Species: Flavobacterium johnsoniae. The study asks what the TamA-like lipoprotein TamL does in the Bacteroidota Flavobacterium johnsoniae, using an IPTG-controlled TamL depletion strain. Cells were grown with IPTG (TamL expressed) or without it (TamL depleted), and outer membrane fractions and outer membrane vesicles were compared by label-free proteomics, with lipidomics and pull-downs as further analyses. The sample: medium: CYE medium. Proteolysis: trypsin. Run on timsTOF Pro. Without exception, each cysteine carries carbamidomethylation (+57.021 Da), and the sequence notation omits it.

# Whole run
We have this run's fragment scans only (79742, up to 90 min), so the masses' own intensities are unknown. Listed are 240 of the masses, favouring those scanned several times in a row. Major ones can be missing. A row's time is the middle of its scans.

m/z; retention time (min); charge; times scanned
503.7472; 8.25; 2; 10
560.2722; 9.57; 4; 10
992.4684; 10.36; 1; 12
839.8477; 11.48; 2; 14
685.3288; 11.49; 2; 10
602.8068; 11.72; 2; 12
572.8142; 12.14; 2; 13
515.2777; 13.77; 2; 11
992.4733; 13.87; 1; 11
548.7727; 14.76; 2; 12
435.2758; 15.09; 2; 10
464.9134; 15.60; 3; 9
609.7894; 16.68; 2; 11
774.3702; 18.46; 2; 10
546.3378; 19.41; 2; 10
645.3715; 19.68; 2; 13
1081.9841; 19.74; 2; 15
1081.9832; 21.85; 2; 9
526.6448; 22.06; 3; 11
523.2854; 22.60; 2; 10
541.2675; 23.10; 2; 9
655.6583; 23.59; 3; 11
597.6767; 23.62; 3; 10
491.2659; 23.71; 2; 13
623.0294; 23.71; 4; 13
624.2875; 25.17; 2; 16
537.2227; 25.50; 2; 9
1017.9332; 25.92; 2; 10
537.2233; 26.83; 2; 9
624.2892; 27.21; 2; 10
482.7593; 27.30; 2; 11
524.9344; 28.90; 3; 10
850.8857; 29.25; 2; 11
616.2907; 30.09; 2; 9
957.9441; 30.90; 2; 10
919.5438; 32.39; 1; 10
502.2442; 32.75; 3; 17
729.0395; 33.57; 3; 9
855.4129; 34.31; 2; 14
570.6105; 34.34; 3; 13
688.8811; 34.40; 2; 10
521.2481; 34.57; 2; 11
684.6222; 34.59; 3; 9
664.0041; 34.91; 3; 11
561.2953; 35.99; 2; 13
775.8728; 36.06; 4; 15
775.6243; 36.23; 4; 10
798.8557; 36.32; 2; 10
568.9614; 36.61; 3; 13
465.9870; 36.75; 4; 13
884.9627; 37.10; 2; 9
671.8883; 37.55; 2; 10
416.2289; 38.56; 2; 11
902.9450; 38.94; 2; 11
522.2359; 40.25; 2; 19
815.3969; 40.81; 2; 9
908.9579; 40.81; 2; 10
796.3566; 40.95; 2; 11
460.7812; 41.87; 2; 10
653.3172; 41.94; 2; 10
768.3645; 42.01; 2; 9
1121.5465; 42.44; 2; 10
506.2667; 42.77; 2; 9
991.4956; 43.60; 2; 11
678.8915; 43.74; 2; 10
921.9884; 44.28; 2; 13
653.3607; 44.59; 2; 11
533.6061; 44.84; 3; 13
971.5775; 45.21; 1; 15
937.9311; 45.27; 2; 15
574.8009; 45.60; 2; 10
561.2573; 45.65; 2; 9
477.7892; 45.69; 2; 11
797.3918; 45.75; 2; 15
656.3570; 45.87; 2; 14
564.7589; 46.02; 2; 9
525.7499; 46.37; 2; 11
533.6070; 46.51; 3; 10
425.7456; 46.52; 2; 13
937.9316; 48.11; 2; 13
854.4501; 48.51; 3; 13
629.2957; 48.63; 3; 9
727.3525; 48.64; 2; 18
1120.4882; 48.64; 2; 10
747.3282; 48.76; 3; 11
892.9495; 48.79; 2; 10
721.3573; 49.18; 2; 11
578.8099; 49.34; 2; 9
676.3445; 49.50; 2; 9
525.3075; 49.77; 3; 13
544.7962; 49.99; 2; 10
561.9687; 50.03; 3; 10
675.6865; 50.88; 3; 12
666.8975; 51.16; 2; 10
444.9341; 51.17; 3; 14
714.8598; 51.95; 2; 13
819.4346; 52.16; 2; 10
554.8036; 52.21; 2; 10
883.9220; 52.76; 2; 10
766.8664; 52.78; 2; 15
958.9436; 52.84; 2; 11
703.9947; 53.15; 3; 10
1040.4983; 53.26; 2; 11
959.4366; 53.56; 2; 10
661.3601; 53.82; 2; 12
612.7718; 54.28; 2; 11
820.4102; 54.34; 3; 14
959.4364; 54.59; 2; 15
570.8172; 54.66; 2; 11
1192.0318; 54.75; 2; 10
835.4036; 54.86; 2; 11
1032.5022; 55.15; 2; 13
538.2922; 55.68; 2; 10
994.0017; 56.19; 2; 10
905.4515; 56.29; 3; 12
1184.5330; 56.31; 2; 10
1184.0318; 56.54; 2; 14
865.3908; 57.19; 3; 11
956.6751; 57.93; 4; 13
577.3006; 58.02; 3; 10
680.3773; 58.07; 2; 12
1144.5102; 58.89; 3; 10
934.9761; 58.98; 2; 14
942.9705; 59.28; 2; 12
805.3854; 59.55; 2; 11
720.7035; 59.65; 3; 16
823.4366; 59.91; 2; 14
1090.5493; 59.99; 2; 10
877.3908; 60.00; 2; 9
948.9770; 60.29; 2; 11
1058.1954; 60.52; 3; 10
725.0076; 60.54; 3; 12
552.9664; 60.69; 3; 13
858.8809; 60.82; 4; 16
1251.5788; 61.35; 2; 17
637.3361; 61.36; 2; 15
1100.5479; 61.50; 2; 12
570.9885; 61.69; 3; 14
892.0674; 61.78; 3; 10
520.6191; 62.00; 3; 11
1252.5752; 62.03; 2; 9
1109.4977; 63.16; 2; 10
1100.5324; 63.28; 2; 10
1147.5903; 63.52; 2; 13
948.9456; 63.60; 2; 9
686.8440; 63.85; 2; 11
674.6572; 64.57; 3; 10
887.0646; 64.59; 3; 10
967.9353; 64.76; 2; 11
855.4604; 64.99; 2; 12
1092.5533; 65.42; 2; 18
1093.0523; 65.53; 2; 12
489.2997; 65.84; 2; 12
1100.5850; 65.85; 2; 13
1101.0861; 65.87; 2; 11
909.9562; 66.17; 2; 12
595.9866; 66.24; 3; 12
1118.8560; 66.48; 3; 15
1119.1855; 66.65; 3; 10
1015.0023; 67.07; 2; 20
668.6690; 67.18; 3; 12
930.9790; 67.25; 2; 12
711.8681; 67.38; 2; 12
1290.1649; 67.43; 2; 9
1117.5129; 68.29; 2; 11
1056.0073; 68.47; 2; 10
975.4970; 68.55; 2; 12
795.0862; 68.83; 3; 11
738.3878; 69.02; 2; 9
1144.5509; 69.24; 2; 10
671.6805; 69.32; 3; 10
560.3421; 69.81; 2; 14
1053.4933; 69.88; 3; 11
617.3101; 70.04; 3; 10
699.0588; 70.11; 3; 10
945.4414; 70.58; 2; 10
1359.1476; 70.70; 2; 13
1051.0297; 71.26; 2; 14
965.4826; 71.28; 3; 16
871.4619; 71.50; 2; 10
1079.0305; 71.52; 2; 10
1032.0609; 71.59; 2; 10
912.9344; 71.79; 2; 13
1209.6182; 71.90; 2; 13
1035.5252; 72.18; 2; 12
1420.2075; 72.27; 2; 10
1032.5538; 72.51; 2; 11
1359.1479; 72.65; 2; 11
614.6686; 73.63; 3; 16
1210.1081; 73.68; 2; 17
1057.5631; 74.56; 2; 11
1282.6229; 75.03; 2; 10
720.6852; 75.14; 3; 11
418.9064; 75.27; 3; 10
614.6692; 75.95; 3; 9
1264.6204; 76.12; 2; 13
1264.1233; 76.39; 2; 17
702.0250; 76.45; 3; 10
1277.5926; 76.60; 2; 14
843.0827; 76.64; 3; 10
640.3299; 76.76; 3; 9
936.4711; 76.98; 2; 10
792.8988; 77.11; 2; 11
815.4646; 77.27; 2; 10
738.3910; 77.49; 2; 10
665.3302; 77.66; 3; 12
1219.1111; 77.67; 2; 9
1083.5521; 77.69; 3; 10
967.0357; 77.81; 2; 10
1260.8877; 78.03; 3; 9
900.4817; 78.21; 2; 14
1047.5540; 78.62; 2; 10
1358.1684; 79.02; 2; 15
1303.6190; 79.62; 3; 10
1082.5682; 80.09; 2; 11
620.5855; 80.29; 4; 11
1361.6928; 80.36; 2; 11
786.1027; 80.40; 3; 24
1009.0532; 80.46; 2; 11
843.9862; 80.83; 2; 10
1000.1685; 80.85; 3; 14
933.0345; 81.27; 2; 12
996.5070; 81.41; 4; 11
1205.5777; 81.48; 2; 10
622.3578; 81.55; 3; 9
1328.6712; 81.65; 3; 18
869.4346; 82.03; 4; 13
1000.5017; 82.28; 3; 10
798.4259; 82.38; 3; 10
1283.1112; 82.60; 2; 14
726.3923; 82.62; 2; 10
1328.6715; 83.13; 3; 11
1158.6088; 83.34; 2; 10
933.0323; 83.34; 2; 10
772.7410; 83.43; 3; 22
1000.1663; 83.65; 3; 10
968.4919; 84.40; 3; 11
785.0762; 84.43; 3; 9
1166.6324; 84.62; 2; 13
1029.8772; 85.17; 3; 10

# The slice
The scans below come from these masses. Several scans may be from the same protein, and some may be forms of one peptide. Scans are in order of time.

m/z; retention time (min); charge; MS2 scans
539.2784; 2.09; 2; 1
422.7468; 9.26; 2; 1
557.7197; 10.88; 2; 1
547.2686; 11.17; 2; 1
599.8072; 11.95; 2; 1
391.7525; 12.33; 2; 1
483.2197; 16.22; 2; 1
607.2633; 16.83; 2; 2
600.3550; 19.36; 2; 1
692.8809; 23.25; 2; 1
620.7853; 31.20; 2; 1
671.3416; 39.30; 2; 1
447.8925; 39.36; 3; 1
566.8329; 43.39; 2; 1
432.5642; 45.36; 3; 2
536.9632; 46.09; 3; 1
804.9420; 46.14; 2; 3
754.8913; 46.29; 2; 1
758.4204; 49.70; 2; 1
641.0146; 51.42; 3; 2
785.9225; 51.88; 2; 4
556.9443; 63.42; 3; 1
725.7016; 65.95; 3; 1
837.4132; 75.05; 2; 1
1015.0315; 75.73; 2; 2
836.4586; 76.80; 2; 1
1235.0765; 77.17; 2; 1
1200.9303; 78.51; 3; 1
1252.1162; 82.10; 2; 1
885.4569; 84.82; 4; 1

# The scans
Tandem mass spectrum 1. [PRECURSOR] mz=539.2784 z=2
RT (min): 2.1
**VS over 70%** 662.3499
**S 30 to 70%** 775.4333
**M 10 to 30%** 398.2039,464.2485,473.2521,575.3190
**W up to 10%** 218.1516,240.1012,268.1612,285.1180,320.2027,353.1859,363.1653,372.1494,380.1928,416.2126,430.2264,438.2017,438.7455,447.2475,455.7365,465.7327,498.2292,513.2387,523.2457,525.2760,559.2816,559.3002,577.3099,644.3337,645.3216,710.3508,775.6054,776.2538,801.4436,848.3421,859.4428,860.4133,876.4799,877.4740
Top candidate: GGSTISQQTAK (99%)
Protein: Biosynthetic peptidoglycan transglycosylase (mtgA, A0A1M5TH98)
Assignments:
m/z 662.3499: y6
m/z 775.4333: y7
m/z 398.2039: b5-H2O
m/z 575.3190: y5
m/z 473.2521: y9-H2O²⁺
m/z 438.7455: y8²⁺
m/z 644.3337: y6-H2O
m/z 218.1516: y2
m/z 285.1180: b4-H2O
m/z 860.4133: b9
m/z 430.2264: y4-NH3
m/z 416.2126: b5
m/z 645.3216: y6-NH3
m/z 859.4428: y8-NH3
m/z 876.4799: y8

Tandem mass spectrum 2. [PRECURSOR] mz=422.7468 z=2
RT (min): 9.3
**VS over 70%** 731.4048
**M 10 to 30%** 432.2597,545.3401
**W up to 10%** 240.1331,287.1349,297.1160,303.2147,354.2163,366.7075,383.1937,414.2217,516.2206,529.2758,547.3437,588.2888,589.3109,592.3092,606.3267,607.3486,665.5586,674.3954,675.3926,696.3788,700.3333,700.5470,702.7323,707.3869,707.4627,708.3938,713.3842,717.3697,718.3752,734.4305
Top candidate: IGELEKR (99%)
Protein: OmpA-OmpF porin, OOP family (SAMN05444388_104169, A0A1M6V170)
Assignments:
m/z 731.4048: y6
m/z 432.2597: y3
m/z 545.3401: y4
m/z 303.2147: y2
m/z 713.3842: y6-H2O
m/z 674.3954: y5

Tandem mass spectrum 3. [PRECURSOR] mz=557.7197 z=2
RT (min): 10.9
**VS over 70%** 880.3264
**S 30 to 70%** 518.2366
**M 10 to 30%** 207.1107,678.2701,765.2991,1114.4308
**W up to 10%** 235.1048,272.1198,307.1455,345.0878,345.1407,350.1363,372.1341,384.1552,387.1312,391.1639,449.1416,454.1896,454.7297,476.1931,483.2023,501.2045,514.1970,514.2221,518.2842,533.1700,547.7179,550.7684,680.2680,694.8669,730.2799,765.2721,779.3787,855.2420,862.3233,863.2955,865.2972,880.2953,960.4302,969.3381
Top candidate: SFDSCPNCK (99%)
Protein: Hydrogenase maturation factor HypA (hypA, A5FD03)
Assignments:
m/z 880.3264: y7
m/z 518.2366: y4
m/z 765.2991: y6
m/z 1114.4308: prec
m/z 678.2701: y5
m/z 207.1107: a2
m/z 501.2045: y4-NH3
m/z 372.1341: int CPN
m/z 235.1048: b2
m/z 862.3233: y7-H2O
m/z 514.1970: y8²⁺
m/z 350.1363: b3
m/z 307.1455: y2
m/z 863.2955: y7-NH3

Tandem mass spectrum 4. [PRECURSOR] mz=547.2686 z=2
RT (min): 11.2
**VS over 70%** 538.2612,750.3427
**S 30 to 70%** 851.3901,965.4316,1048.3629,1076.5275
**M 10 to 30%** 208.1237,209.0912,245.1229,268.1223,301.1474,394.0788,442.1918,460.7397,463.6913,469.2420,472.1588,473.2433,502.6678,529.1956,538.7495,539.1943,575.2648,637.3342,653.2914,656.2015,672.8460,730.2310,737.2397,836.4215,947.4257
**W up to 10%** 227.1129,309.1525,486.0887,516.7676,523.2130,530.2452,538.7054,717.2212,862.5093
Top candidate: KNTPDFESR (99%)
Protein: OmpA-OmpF porin, OOP family (SAMN05444388_104169, A0A1M6V170)
Assignments:
m/z 750.3427: y6
m/z 538.2612: y4
m/z 851.3901: y7
m/z 965.4316: y8
m/z 538.7495: prec-NH3²⁺
m/z 653.2914: y5
m/z 245.1229: y2-NH3
m/z 947.4257: y8-H2O

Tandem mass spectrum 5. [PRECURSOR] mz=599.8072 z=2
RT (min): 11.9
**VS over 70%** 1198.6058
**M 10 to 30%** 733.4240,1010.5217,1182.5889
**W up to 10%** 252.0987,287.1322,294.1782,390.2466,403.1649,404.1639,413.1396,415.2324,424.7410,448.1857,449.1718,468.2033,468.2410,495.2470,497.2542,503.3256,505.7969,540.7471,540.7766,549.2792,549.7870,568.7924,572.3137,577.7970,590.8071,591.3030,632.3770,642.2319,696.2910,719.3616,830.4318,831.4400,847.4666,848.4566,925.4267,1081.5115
Top candidate: TSYNTELSRK (99%)
Protein: OmpA-OmpF porin, OOP family (SAMN05444388_104169, A0A1M6V170)
Assignments:
m/z 1198.6058: prec
m/z 1010.5217: y8
m/z 733.4240: y6
m/z 632.3770: y5
m/z 591.3030: prec-NH3²⁺
m/z 847.4666: y7
m/z 503.3256: y4
m/z 415.2324: y7-H2O²⁺
m/z 390.2466: y3
m/z 830.4318: y7-NH3
m/z 549.2792: y9²⁺
m/z 540.7766: y9-NH3²⁺
m/z 590.8071: prec-H2O²⁺
m/z 449.1718: b4-NH3
m/z 696.2910: b6
m/z 497.2542: y8-NH3²⁺
m/z 448.1857: b4-H2O

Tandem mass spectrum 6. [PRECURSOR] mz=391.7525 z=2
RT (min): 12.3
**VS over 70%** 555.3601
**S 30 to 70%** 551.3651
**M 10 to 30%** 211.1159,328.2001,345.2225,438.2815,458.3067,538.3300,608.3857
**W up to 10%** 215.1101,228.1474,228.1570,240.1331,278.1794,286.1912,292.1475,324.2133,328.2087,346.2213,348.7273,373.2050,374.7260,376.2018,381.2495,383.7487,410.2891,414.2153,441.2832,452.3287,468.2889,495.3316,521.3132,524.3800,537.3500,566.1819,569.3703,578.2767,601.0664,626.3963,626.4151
Top candidate: RIPAIGR (95%)
Protein: ATP-dependent Clp protease ATP-binding subunit ClpA (SAMN05444388_104303, A0A1M5MU21)
Assignments:
m/z 551.3651: b5
m/z 438.2815: b4
m/z 608.3857: b6
m/z 328.2001: y3-NH3
m/z 345.2225: y3
m/z 410.2891: a4
m/z 626.3963: y6
m/z 215.1101: y2-NH3

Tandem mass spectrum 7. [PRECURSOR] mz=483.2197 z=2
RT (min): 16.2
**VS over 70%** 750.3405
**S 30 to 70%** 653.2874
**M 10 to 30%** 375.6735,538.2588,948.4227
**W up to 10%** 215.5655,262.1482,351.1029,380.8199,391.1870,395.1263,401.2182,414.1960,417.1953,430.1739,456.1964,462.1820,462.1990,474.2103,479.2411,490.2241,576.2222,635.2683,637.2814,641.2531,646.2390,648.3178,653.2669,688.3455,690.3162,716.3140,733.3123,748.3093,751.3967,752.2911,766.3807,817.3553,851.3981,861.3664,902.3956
Compared with scan 4, the neutral mass is about 128.10 Da lighter. Shared peaks include scan 4's y4, y5, y6 and y7.
Top candidate: NTPDFESR (99%)
Protein: OmpA-OmpF porin, OOP family (SAMN05444388_104169, A0A1M6V170)
Assignments:
m/z 750.3405: y6
m/z 653.2874: y5
m/z 538.2588: y4
m/z 375.6735: y6²⁺
m/z 262.1482: y2
m/z 391.1870: y3
m/z 474.2103: prec-H2O²⁺
m/z 733.3123: y6-NH3
m/z 417.1953: y7-H2O²⁺
m/z 851.3981: y7
m/z 635.2683: y5-H2O

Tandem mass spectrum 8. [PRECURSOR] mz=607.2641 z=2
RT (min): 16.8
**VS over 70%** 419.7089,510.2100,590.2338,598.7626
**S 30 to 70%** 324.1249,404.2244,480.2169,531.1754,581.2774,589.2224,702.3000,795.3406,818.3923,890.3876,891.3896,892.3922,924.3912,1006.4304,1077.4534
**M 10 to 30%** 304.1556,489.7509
Top candidate: HADWVGEEDR (90%)
Protein: OmpA-OmpF porin, OOP family (SAMN05444388_104169, A0A1M6V170)
Assignments:
m/z 510.2100: b4
m/z 598.7626: prec-NH3²⁺
m/z 324.1249: b3
m/z 795.3406: b7
m/z 924.3912: b8
m/z 890.3876: y7

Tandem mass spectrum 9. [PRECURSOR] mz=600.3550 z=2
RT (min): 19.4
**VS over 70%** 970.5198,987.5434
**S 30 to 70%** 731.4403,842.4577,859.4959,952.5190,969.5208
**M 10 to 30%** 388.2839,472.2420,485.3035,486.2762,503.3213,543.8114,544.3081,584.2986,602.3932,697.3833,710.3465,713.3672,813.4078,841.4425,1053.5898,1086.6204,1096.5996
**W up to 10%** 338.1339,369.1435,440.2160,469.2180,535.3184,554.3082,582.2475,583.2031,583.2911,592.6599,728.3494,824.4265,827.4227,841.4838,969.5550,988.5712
Top candidate: IVQQEVDKIK (99%)
Protein: Hydrogenase maturation factor HypA (hypA, A5FD03)
Assignments:
m/z 987.5434: y8
m/z 970.5198: y8-NH3
m/z 859.4959: y7
m/z 731.4403: y6
m/z 842.4577: y7-NH3
m/z 969.5208: y8-H2O
m/z 697.3833: b6
m/z 602.3932: y5
m/z 472.2420: int EVDK
m/z 1053.5898: b9
m/z 503.3213: y4
m/z 543.8114: y9²⁺
m/z 1086.6204: y9
m/z 485.3035: y4-H2O
m/z 841.4838: y7-H2O

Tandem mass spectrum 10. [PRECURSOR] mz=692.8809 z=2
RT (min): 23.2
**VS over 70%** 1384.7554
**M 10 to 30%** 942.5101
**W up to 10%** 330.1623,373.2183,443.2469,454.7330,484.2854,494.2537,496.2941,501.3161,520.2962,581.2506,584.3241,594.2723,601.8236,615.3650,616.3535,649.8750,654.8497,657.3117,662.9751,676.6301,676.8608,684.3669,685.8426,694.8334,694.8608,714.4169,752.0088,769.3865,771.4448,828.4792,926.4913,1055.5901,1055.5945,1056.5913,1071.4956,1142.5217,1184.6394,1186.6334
Top candidate: SIELNGGVNKPTR (99%)
Protein: OmpA-OmpF porin, OOP family (SAMN05444388_104169, A0A1M6V170)
Assignments:
m/z 1384.7554: prec
m/z 942.5101: y9
m/z 1055.5945: y10
m/z 1056.5913: y10 iso1
m/z 443.2469: b4
m/z 615.3650: y5
m/z 828.4792: y8
m/z 330.1623: b3
m/z 714.4169: y6
m/z 771.4448: y7
m/z 684.3669: prec-NH3²⁺
m/z 373.2183: y3
m/z 1184.6394: y11
m/z 501.3161: y4
m/z 484.2854: y4-NH3

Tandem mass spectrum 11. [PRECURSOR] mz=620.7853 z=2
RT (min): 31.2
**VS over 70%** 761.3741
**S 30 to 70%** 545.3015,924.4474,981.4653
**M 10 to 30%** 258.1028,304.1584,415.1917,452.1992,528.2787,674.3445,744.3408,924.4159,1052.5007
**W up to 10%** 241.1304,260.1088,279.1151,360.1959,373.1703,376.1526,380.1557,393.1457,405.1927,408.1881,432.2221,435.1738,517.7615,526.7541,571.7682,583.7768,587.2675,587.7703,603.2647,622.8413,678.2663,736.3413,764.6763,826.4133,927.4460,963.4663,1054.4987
Top candidate: GMAGYSELQER (99%)
Protein: Isocitrate lyase (Fjoh_1739, A5FJ46)
Assignments:
m/z 761.3741: y6
m/z 981.4653: y8
m/z 924.4474: y7
m/z 545.3015: y4
m/z 1052.5007: y9
m/z 674.3445: y5
m/z 415.1917: y3-NH3
m/z 744.3408: y6-NH3
m/z 304.1584: y2
m/z 528.2787: y4-NH3
m/z 432.2221: y3
m/z 526.7541: y9²⁺
m/z 963.4663: y8-H2O
m/z 260.1088: b3
m/z 678.2663: b7-H2O

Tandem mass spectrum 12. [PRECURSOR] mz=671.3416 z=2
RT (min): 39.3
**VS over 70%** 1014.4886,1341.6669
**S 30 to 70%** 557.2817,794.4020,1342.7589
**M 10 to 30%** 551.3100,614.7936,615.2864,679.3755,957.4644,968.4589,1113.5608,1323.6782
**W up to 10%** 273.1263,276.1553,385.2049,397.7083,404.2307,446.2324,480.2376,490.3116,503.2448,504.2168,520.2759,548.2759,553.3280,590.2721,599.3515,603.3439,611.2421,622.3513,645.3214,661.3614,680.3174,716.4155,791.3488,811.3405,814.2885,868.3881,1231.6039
Top candidate: LDVGYDQFKEK (99%)
Protein: OmpA-OmpF porin, OOP family (SAMN05444388_104169, A0A1M6V170)
Assignments:
m/z 1341.6669: prec
m/z 1014.4886: y8
m/z 557.2817: y9²⁺
m/z 794.4020: y6
m/z 957.4644: y7
m/z 1113.5608: y9
m/z 679.3755: y5
m/z 614.7936: y10²⁺
m/z 551.3100: y4
m/z 385.2049: b4
m/z 791.3488: b7
m/z 548.2759: b5
m/z 520.2759: a5
m/z 397.7083: y6²⁺
m/z 276.1553: y2
m/z 404.2307: int QFK
m/z 661.3614: y5-H2O

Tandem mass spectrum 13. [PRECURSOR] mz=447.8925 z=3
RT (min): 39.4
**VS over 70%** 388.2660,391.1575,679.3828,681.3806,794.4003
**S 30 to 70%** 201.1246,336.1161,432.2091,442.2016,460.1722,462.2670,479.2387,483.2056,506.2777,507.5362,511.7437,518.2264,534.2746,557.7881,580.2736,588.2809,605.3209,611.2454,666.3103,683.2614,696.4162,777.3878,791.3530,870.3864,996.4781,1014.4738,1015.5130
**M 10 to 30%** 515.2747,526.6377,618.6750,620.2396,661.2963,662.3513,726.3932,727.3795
The same neutral mass as scan 12, in a different charge state and at about the same time. The peaks in common include scan 12's b7, y5, y6 and y8.
Top candidate: LDVGYDQFKEK (99%)
Protein: OmpA-OmpF porin, OOP family (SAMN05444388_104169, A0A1M6V170)
Assignments:
m/z 794.4003: y6
m/z 679.3828: y5
m/z 391.1575: int DQF
m/z 479.2387: y7²⁺
m/z 201.1246: a2
m/z 1014.4738: y8
m/z 336.1161: int GYD
m/z 791.3530: b7
m/z 996.4781: y8-H2O
m/z 777.3878: y6-NH3
m/z 662.3513: y5-NH3

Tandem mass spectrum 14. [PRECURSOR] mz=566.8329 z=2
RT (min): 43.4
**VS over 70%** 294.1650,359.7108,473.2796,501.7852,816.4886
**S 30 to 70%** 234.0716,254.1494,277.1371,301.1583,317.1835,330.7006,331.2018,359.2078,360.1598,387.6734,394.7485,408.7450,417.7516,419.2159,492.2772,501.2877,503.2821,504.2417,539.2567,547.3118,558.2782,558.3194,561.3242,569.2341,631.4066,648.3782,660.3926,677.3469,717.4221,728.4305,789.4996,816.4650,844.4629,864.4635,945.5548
Top candidate: HRPVGLGVQGL (98%)
Protein: Ribonucleoside-diphosphate reductase (SAMN05444388_11141, A0A1M5T9S9)
Assignments:
m/z 816.4886: b8
m/z 294.1650: b2
m/z 473.2796: y5
m/z 660.3926: b6
m/z 558.3194: prec-NH3²⁺
m/z 501.2877: b10²⁺
m/z 359.2078: b7²⁺
m/z 408.7450: b8²⁺
m/z 277.1371: b2-NH3
m/z 547.3118: b5
m/z 317.1835: y3
m/z 492.2772: b10-H2O²⁺
m/z 717.4221: b7
m/z 330.7006: b6²⁺
m/z 254.1494: int PVG

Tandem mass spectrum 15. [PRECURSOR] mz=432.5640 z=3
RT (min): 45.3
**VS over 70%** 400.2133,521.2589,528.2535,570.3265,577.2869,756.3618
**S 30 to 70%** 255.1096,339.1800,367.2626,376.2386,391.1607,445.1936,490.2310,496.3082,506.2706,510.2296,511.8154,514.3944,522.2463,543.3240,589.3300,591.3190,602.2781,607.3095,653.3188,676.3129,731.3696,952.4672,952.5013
Top candidate: no confident match

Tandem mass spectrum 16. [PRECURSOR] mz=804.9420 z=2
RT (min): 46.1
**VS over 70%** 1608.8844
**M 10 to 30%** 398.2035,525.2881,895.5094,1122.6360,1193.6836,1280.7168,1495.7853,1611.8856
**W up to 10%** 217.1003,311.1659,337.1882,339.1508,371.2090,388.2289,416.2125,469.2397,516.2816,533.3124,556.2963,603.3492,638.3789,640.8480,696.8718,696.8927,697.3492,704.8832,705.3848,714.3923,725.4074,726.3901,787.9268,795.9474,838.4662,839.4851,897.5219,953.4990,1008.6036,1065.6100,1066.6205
Top candidate: ISQSAGGIGLSIHNVR (99%)
Protein: Ribonucleoside-diphosphate reductase (SAMN05444388_11141, A0A1M5T9S9)
Assignments:
m/z 1608.8844: prec
m/z 895.5094: y8
m/z 1122.6360: y11
m/z 1495.7853: y15
m/z 1280.7168: y13
m/z 1193.6836: y12
m/z 398.2035: b4-H2O
m/z 525.2881: y4
m/z 705.3848: y14²⁺ iso1
m/z 704.8832: y14²⁺
m/z 725.4074: y6
m/z 795.9474: prec-H2O²⁺
m/z 697.3492: b8-NH3
m/z 388.2289: y3
m/z 953.4990: b11-H2O
m/z 469.2397: b5-H2O
m/z 416.2125: b4
m/z 714.3923: b8
m/z 311.1659: b3-H2O
m/z 1008.6036: y9
m/z 371.2090: y3-NH3
m/z 533.3124: y10²⁺
m/z 1065.6100: y10
m/z 640.8480: y13²⁺
m/z 638.3789: y5

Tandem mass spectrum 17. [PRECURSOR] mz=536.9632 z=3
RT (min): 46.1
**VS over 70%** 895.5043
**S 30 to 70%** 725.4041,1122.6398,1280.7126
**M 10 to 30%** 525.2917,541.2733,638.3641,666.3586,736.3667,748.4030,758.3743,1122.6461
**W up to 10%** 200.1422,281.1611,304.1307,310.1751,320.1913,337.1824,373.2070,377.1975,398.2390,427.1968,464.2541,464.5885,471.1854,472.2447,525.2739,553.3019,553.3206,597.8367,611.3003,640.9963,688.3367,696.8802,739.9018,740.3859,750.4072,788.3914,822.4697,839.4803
The same neutral mass as scan 16, at another charge and at about the same time. The peaks in common include scan 16's y4, y5, y6, y8, y11 and y13.
Top candidate: ISQSAGGIGLSIHNVR (90%)
Protein: Ribonucleoside-diphosphate reductase (SAMN05444388_11141, A0A1M5T9S9)
Assignments:
m/z 895.5043: y8
m/z 725.4041: y6
m/z 1122.6398: y11
m/z 1280.7126: y13
m/z 525.2917: y4
m/z 638.3641: y5
m/z 748.4030: y15²⁺
m/z 739.9018: y15-NH3²⁺
m/z 553.3019: y11-NH3²⁺

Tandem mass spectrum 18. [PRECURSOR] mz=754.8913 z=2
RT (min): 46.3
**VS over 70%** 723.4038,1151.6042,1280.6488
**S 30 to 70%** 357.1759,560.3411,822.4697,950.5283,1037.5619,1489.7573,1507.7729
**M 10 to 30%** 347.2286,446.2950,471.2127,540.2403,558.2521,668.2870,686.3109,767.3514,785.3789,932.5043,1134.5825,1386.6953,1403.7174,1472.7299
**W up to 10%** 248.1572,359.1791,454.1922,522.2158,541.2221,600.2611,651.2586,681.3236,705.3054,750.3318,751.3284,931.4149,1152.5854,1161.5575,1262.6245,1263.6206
Top candidate: unassigned
Some peaks fit a peptide that may have been co-isolated: NLENSQVYNVVTK (2+, m/z 754.39): y3 347.2286, b3 357.1759, y4 446.2950, b5 558.2521, y5 560.3411, b6 686.3109, y6 723.4038, b7 785.3789, y7 822.4697, y8 950.5283, y9 1037.5619, y10 1151.6042, b10 1161.5575, y11 1280.6488

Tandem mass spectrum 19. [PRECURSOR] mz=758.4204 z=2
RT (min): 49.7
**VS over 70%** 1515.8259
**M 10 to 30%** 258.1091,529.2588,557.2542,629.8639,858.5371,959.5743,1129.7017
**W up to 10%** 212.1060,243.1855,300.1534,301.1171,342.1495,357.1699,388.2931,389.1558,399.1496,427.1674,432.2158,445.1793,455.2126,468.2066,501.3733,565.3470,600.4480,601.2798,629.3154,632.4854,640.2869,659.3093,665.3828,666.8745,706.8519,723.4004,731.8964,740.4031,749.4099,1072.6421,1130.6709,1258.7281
Top candidate: ADAEGITEEVIIKK (99%)
Protein: MoxR-like ATPase (SAMN05444388_11336, A0A1M5U7V8)
Assignments:
m/z 1515.8259: prec
m/z 959.5743: y8
m/z 557.2542: b6
m/z 1129.7017: y10
m/z 629.8639: y11²⁺
m/z 858.5371: y7
m/z 529.2588: a6
m/z 258.1091: b3
m/z 501.3733: y4
m/z 388.2931: y3
m/z 665.3828: y12²⁺
m/z 600.4480: y5
m/z 1072.6421: y9
m/z 565.3470: y10²⁺
m/z 300.1534: int EGI
m/z 1258.7281: y11
m/z 640.2869: b7-H2O
m/z 749.4099: prec-H2O²⁺

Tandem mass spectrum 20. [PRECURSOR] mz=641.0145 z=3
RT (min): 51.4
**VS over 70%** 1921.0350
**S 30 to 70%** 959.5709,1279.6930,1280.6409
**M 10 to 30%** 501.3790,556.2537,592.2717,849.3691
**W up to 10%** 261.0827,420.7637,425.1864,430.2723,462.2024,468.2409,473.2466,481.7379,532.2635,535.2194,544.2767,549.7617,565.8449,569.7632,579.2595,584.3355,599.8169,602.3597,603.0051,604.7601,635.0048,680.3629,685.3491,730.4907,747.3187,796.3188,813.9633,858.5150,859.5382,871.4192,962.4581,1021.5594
Relative to scan 19, the neutral mass is about 405.20 Da heavier. The peaks in common include scan 19's y4 and y8. Shifted by that mass: that scan's b6 to 962.4581 (b9 here).
Top candidate: NYKADAEGITEEVIIKK (90%)
Protein: MoxR-like ATPase (SAMN05444388_11336, A0A1M5U7V8)
Assignments:
m/z 1921.0350: prec
m/z 959.5709: y8
m/z 849.3691: b8
m/z 592.2717: b5
m/z 501.3790: y4
m/z 425.1864: b8²⁺
m/z 635.0048: prec-H2O³⁺
m/z 962.4581: b9
m/z 858.5150: y7
m/z 420.7637: y7-H2O²⁺
m/z 481.7379: b9²⁺
m/z 261.0827: b2-NH3
m/z 813.9633: y15-NH3²⁺
m/z 532.2635: b10²⁺

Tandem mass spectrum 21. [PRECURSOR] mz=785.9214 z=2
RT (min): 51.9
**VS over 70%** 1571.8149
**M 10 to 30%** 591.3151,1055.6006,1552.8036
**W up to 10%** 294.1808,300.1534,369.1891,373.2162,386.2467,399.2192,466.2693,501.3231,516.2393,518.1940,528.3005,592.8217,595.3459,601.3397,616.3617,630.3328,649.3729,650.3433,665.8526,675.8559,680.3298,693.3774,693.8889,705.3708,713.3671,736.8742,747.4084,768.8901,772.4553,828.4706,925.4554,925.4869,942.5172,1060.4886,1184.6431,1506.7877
Compared with scan 10, the neutral mass is about 186.08 Da heavier. The peaks in common include that scan's y3, y4, y8, y9, y10 and y11. Shifted by that mass: scan 10's b3 to 516.2393 (b4 here).
Top candidate: WSIELNGGVNKPTR (99%)
Protein: OmpA-OmpF porin, OOP family (SAMN05444388_104169, A0A1M6V170)
Assignments:
m/z 1055.6006: y10
m/z 828.4706: y8
m/z 528.3005: y10²⁺
m/z 516.2393: b4
m/z 942.5172: y9
m/z 373.2162: y3
m/z 592.8217: y11²⁺
m/z 649.3729: y12²⁺
m/z 1184.6431: y11
m/z 925.4869: y9-NH3
m/z 501.3231: y4
m/z 369.1891: b3-H2O

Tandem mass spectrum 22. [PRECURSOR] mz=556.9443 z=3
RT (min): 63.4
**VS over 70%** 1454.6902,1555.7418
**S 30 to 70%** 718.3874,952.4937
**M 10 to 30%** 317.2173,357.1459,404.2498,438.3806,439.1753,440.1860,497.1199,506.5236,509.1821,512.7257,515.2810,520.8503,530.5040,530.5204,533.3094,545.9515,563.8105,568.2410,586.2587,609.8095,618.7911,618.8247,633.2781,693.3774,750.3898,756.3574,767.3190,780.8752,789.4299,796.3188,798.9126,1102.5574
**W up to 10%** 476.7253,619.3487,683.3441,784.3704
Top candidate: LTSMHFYAWQSGLK (99%)
Protein: Ribonucleoside-diphosphate reductase (SAMN05444388_11141, A0A1M5T9S9)
Assignments:
m/z 1555.7418: y13
m/z 1454.6902: y12
m/z 952.4937: y8
m/z 718.3874: y6
m/z 515.2810: y5-NH3
m/z 317.2173: y3
m/z 789.4299: y7
m/z 609.8095: y10-H2O²⁺
m/z 404.2498: y4

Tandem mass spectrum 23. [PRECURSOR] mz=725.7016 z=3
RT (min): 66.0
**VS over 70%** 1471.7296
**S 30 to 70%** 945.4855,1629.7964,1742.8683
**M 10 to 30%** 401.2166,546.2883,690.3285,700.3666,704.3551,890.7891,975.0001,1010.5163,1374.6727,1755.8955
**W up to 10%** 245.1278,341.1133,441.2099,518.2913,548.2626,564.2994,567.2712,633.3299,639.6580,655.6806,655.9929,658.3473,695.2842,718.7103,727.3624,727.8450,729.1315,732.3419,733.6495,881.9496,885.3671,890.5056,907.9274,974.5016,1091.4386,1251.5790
Top candidate: GVEFLSAPPHTYYQAIPER (90%)
Protein: 4-hydroxyphenylpyruvate dioxygenase (Fjoh_0729, A5FM06)
Assignments:
m/z 1471.7296: y12
m/z 1629.7964: y14
m/z 1742.8683: y15
m/z 945.4855: y16²⁺
m/z 704.3551: b7
m/z 546.2883: b5
m/z 1374.6727: y11
m/z 401.2166: y3
m/z 727.8450: y12-NH3²⁺
m/z 727.3624: y12-H2O²⁺
m/z 633.3299: b6

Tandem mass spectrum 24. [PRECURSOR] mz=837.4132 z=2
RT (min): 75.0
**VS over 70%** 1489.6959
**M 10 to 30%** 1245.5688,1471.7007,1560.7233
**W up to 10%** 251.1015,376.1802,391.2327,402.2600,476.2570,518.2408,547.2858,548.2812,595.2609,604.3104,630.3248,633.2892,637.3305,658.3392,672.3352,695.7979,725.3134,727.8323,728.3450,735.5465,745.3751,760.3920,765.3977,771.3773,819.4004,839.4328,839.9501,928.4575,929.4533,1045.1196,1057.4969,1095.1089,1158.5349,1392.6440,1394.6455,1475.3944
Top candidate: IAPFSTEYQSLFDR (99%)
Protein: DNA repair protein RecN (SAMN05444388_104111, A0A1M5MB98)
Assignments:
m/z 1489.6959: y12
m/z 1245.5688: y10
m/z 1560.7233: y13
m/z 1471.7007: y12-H2O
m/z 929.4533: y7 iso1
m/z 928.4575: y7
m/z 765.3977: y6
m/z 1057.4969: y8
m/z 1158.5349: y9
m/z 725.3134: int PFSTEY
m/z 1392.6440: y11
m/z 637.3305: y5

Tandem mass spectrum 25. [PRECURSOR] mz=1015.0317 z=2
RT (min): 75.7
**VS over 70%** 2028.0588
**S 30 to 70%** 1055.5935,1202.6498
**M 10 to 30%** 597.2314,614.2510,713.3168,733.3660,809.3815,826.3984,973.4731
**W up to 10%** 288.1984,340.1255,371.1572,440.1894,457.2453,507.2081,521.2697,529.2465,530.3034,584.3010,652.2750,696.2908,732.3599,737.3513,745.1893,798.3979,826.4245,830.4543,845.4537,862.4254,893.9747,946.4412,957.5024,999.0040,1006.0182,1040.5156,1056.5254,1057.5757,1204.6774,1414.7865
Top candidate: unidentified
Some peaks fit a peptide that may have been co-isolated: NGAQNEVIFPIISDGNAIR (2+, m/z 1014.53): y5 530.3034, b6 614.2510, b7 713.3168, y7 732.3599, b9 973.4731, y11 1202.6498

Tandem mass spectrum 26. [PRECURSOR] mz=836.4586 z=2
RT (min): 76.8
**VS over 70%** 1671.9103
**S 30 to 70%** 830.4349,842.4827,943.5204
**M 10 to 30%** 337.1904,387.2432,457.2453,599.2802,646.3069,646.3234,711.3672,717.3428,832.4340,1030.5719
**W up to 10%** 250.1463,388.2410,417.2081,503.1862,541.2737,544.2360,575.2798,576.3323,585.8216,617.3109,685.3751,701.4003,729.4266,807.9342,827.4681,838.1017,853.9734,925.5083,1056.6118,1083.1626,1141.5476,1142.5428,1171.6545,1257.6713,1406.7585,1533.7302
Top candidate: GPIFSNIILADEINR (99%)
Protein: MoxR-like ATPase (SAMN05444388_11336, A0A1M5U7V8)
Assignments:
m/z 1671.9103: prec
m/z 943.5204: y8
m/z 830.4349: y7
m/z 842.4827: b8
m/z 646.3234: y5
m/z 717.3428: y6
m/z 599.2802: b6-NH3
m/z 1257.6713: y11
m/z 585.8216: y10²⁺
m/z 1056.6118: y9
m/z 827.4681: prec-H2O²⁺
m/z 807.9342: y14²⁺
m/z 925.5083: y8-H2O

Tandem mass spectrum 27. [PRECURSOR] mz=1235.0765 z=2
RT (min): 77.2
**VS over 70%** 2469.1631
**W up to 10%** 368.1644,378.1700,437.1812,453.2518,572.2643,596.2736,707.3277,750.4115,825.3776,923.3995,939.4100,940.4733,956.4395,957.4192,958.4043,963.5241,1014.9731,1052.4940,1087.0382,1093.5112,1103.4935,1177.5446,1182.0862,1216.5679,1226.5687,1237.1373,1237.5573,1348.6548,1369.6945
Top candidate: GYFIDQSQSLNLFMQDANYSK (90%)
Protein: Ribonucleoside-diphosphate reductase (SAMN05444388_11141, A0A1M5T9S9)
Assignments:
m/z 2469.1631: prec
m/z 825.3776: y7
m/z 1226.5687: prec-NH3²⁺
m/z 596.2736: b5
m/z 368.1644: b3
m/z 1103.4935: y9
m/z 939.4100: b8
m/z 1216.5679: y10
m/z 1348.6548: b12-H2O

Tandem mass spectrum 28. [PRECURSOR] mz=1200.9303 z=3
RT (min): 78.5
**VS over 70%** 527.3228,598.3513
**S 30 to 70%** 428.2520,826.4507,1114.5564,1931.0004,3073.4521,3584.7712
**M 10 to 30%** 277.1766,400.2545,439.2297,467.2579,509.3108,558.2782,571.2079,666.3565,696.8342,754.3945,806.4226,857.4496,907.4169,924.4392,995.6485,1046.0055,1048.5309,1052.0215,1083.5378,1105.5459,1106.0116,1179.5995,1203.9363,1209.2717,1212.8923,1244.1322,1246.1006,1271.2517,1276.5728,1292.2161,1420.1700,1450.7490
Top candidate: NSLLVAPMPTASTSQILGNNEAFEPYTSNIYTR with an M+1 precursor (50%); or NSLLVAPMPTASTSQILGNN[Deamidated]EAFEPYTSNIYTR (5%)
Protein: Ribonucleoside-diphosphate reductase (SAMN05444388_11141, A0A1M5T9S9), if the peptide is right
Assignments (best match):
m/z 527.3228: b5
m/z 598.3513: b6
m/z 3073.4521: y28
m/z 826.4507: b8
m/z 428.2520: b4
m/z 1114.5564: y9
m/z 666.3565: y5
m/z 509.3108: b5-H2O
m/z 439.2297: y3
m/z 400.2545: a4

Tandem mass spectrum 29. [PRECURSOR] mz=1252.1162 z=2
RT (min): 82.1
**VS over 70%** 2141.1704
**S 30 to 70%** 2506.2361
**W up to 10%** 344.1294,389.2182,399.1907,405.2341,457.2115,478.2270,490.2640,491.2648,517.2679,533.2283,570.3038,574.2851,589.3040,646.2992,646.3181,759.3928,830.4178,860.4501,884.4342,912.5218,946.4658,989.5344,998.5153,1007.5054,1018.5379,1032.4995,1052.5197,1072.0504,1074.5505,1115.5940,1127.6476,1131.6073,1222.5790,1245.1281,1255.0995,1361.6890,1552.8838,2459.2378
Top candidate: IQFTPDLMPSDILGSEILDENR (90%)
Protein: MoxR-like ATPase (SAMN05444388_11336, A0A1M5U7V8)
Assignments:
m/z 946.4658: b8
m/z 646.3181: y5
m/z 490.2640: b4
m/z 389.2182: b3
m/z 759.3928: y6
m/z 1032.4995: y9
m/z 1007.5054: y18²⁺
m/z 533.2283: y4

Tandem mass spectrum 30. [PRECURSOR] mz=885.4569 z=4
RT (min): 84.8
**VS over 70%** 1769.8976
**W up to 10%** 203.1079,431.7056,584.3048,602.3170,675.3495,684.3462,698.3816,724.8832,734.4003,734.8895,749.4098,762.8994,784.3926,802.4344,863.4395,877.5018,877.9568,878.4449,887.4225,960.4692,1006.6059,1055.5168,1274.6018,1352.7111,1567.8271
Top candidate: EAESVRIALNEDEISLYAVIIALSSPGVGFNFD (40%)
Protein: ATP-dependent Clp protease ATP-binding subunit ClpA (SAMN05444388_104303, A0A1M5MU21), if the peptide is right
Assignments:
m/z 1769.8976: b16

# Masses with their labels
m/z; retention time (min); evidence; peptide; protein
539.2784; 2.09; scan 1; GGSTISQQTAK; mtgA
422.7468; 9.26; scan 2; IGELEKR; OmpA-OmpF porin, OOP family (A0A1M6V170)
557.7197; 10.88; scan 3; SFDSCPNCK; hypA
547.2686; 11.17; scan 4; KNTPDFESR; OmpA-OmpF porin, OOP family (A0A1M6V170)
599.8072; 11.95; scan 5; TSYNTELSRK; OmpA-OmpF porin, OOP family (A0A1M6V170)
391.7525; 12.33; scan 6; RIPAIGR; ATP-dependent Clp protease ATP-binding subunit ClpA (A0A1M5MU21)
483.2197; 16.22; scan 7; NTPDFESR; OmpA-OmpF porin, OOP family (A0A1M6V170)
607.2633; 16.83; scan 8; HADWVGEEDR; OmpA-OmpF porin, OOP family (A0A1M6V170)
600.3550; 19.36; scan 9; IVQQEVDKIK; hypA
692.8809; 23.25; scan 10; SIELNGGVNKPTR; OmpA-OmpF porin, OOP family (A0A1M6V170)
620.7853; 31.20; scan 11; GMAGYSELQER; Isocitrate lyase (A5FJ46)
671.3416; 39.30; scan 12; LDVGYDQFKEK; OmpA-OmpF porin, OOP family (A0A1M6V170)
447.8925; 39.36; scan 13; LDVGYDQFKEK; OmpA-OmpF porin, OOP family (A0A1M6V170)
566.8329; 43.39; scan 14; HRPVGLGVQGL; Ribonucleoside-diphosphate reductase (A0A1M5T9S9)
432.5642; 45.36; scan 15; not assigned; -
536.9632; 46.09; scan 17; ISQSAGGIGLSIHNVR; Ribonucleoside-diphosphate reductase (A0A1M5T9S9)
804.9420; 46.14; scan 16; ISQSAGGIGLSIHNVR; Ribonucleoside-diphosphate reductase (A0A1M5T9S9)
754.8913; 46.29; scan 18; not assigned; -
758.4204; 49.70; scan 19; ADAEGITEEVIIKK; MoxR-like ATPase (A0A1M5U7V8)
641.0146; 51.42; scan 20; NYKADAEGITEEVIIKK; MoxR-like ATPase (A0A1M5U7V8)
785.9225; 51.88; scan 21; WSIELNGGVNKPTR; OmpA-OmpF porin, OOP family (A0A1M6V170)
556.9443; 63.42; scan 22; LTSMHFYAWQSGLK; Ribonucleoside-diphosphate reductase (A0A1M5T9S9)
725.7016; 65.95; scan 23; GVEFLSAPPHTYYQAIPER; 4-hydroxyphenylpyruvate dioxygenase (A5FM06)
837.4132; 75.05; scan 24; IAPFSTEYQSLFDR; DNA repair protein RecN (A0A1M5MB98)
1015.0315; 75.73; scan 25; not assigned; -
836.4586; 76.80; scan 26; GPIFSNIILADEINR; MoxR-like ATPase (A0A1M5U7V8)
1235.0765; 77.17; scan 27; GYFIDQSQSLNLFMQDANYSK; Ribonucleoside-diphosphate reductase (A0A1M5T9S9)
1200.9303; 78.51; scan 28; NSLLVAPMPTASTSQILGNNEAFEPYTSNIYTR with an M+1 precursor (uncertain); Ribonucleoside-diphosphate reductase (A0A1M5T9S9), if the peptide is right
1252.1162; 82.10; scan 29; IQFTPDLMPSDILGSEILDENR; MoxR-like ATPase (A0A1M5U7V8)
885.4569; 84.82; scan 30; EAESVRIALNEDEISLYAVIIALSSPGVGFNFD (only a guess); ATP-dependent Clp protease ATP-binding subunit ClpA (A0A1M5MU21), if the peptide is right

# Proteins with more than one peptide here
- Scans 2, 4, 5, 7, 8, 10, 12, 13 and 21: 8 peptides of OmpA-OmpF porin, OOP family (SAMN05444388_104169, A0A1M6V170). These scans cover residues 39-52, 84-103, 220-236 and 362-371 of its 420 residues.
- Scans 3 and 9: 2 peptides of Hydrogenase maturation factor HypA (hypA, A5FD03). These scans cover residues 13-22 and 85-93 of its 113 residues.
- Scans 14, 16, 17, 22 and 27: 4 peptides of Ribonucleoside-diphosphate reductase (SAMN05444388_11141, A0A1M5T9S9). These scans cover residues 240-255, 496-506 and 700-734 of its 797 residues. Scan 28 may belong here too.
- Scans 19, 20, 26 and 29: 4 peptides of MoxR-like ATPase (SAMN05444388_11336, A0A1M5U7V8). These scans cover residues 73-94, 101-115 and 299-315 of its 317 residues.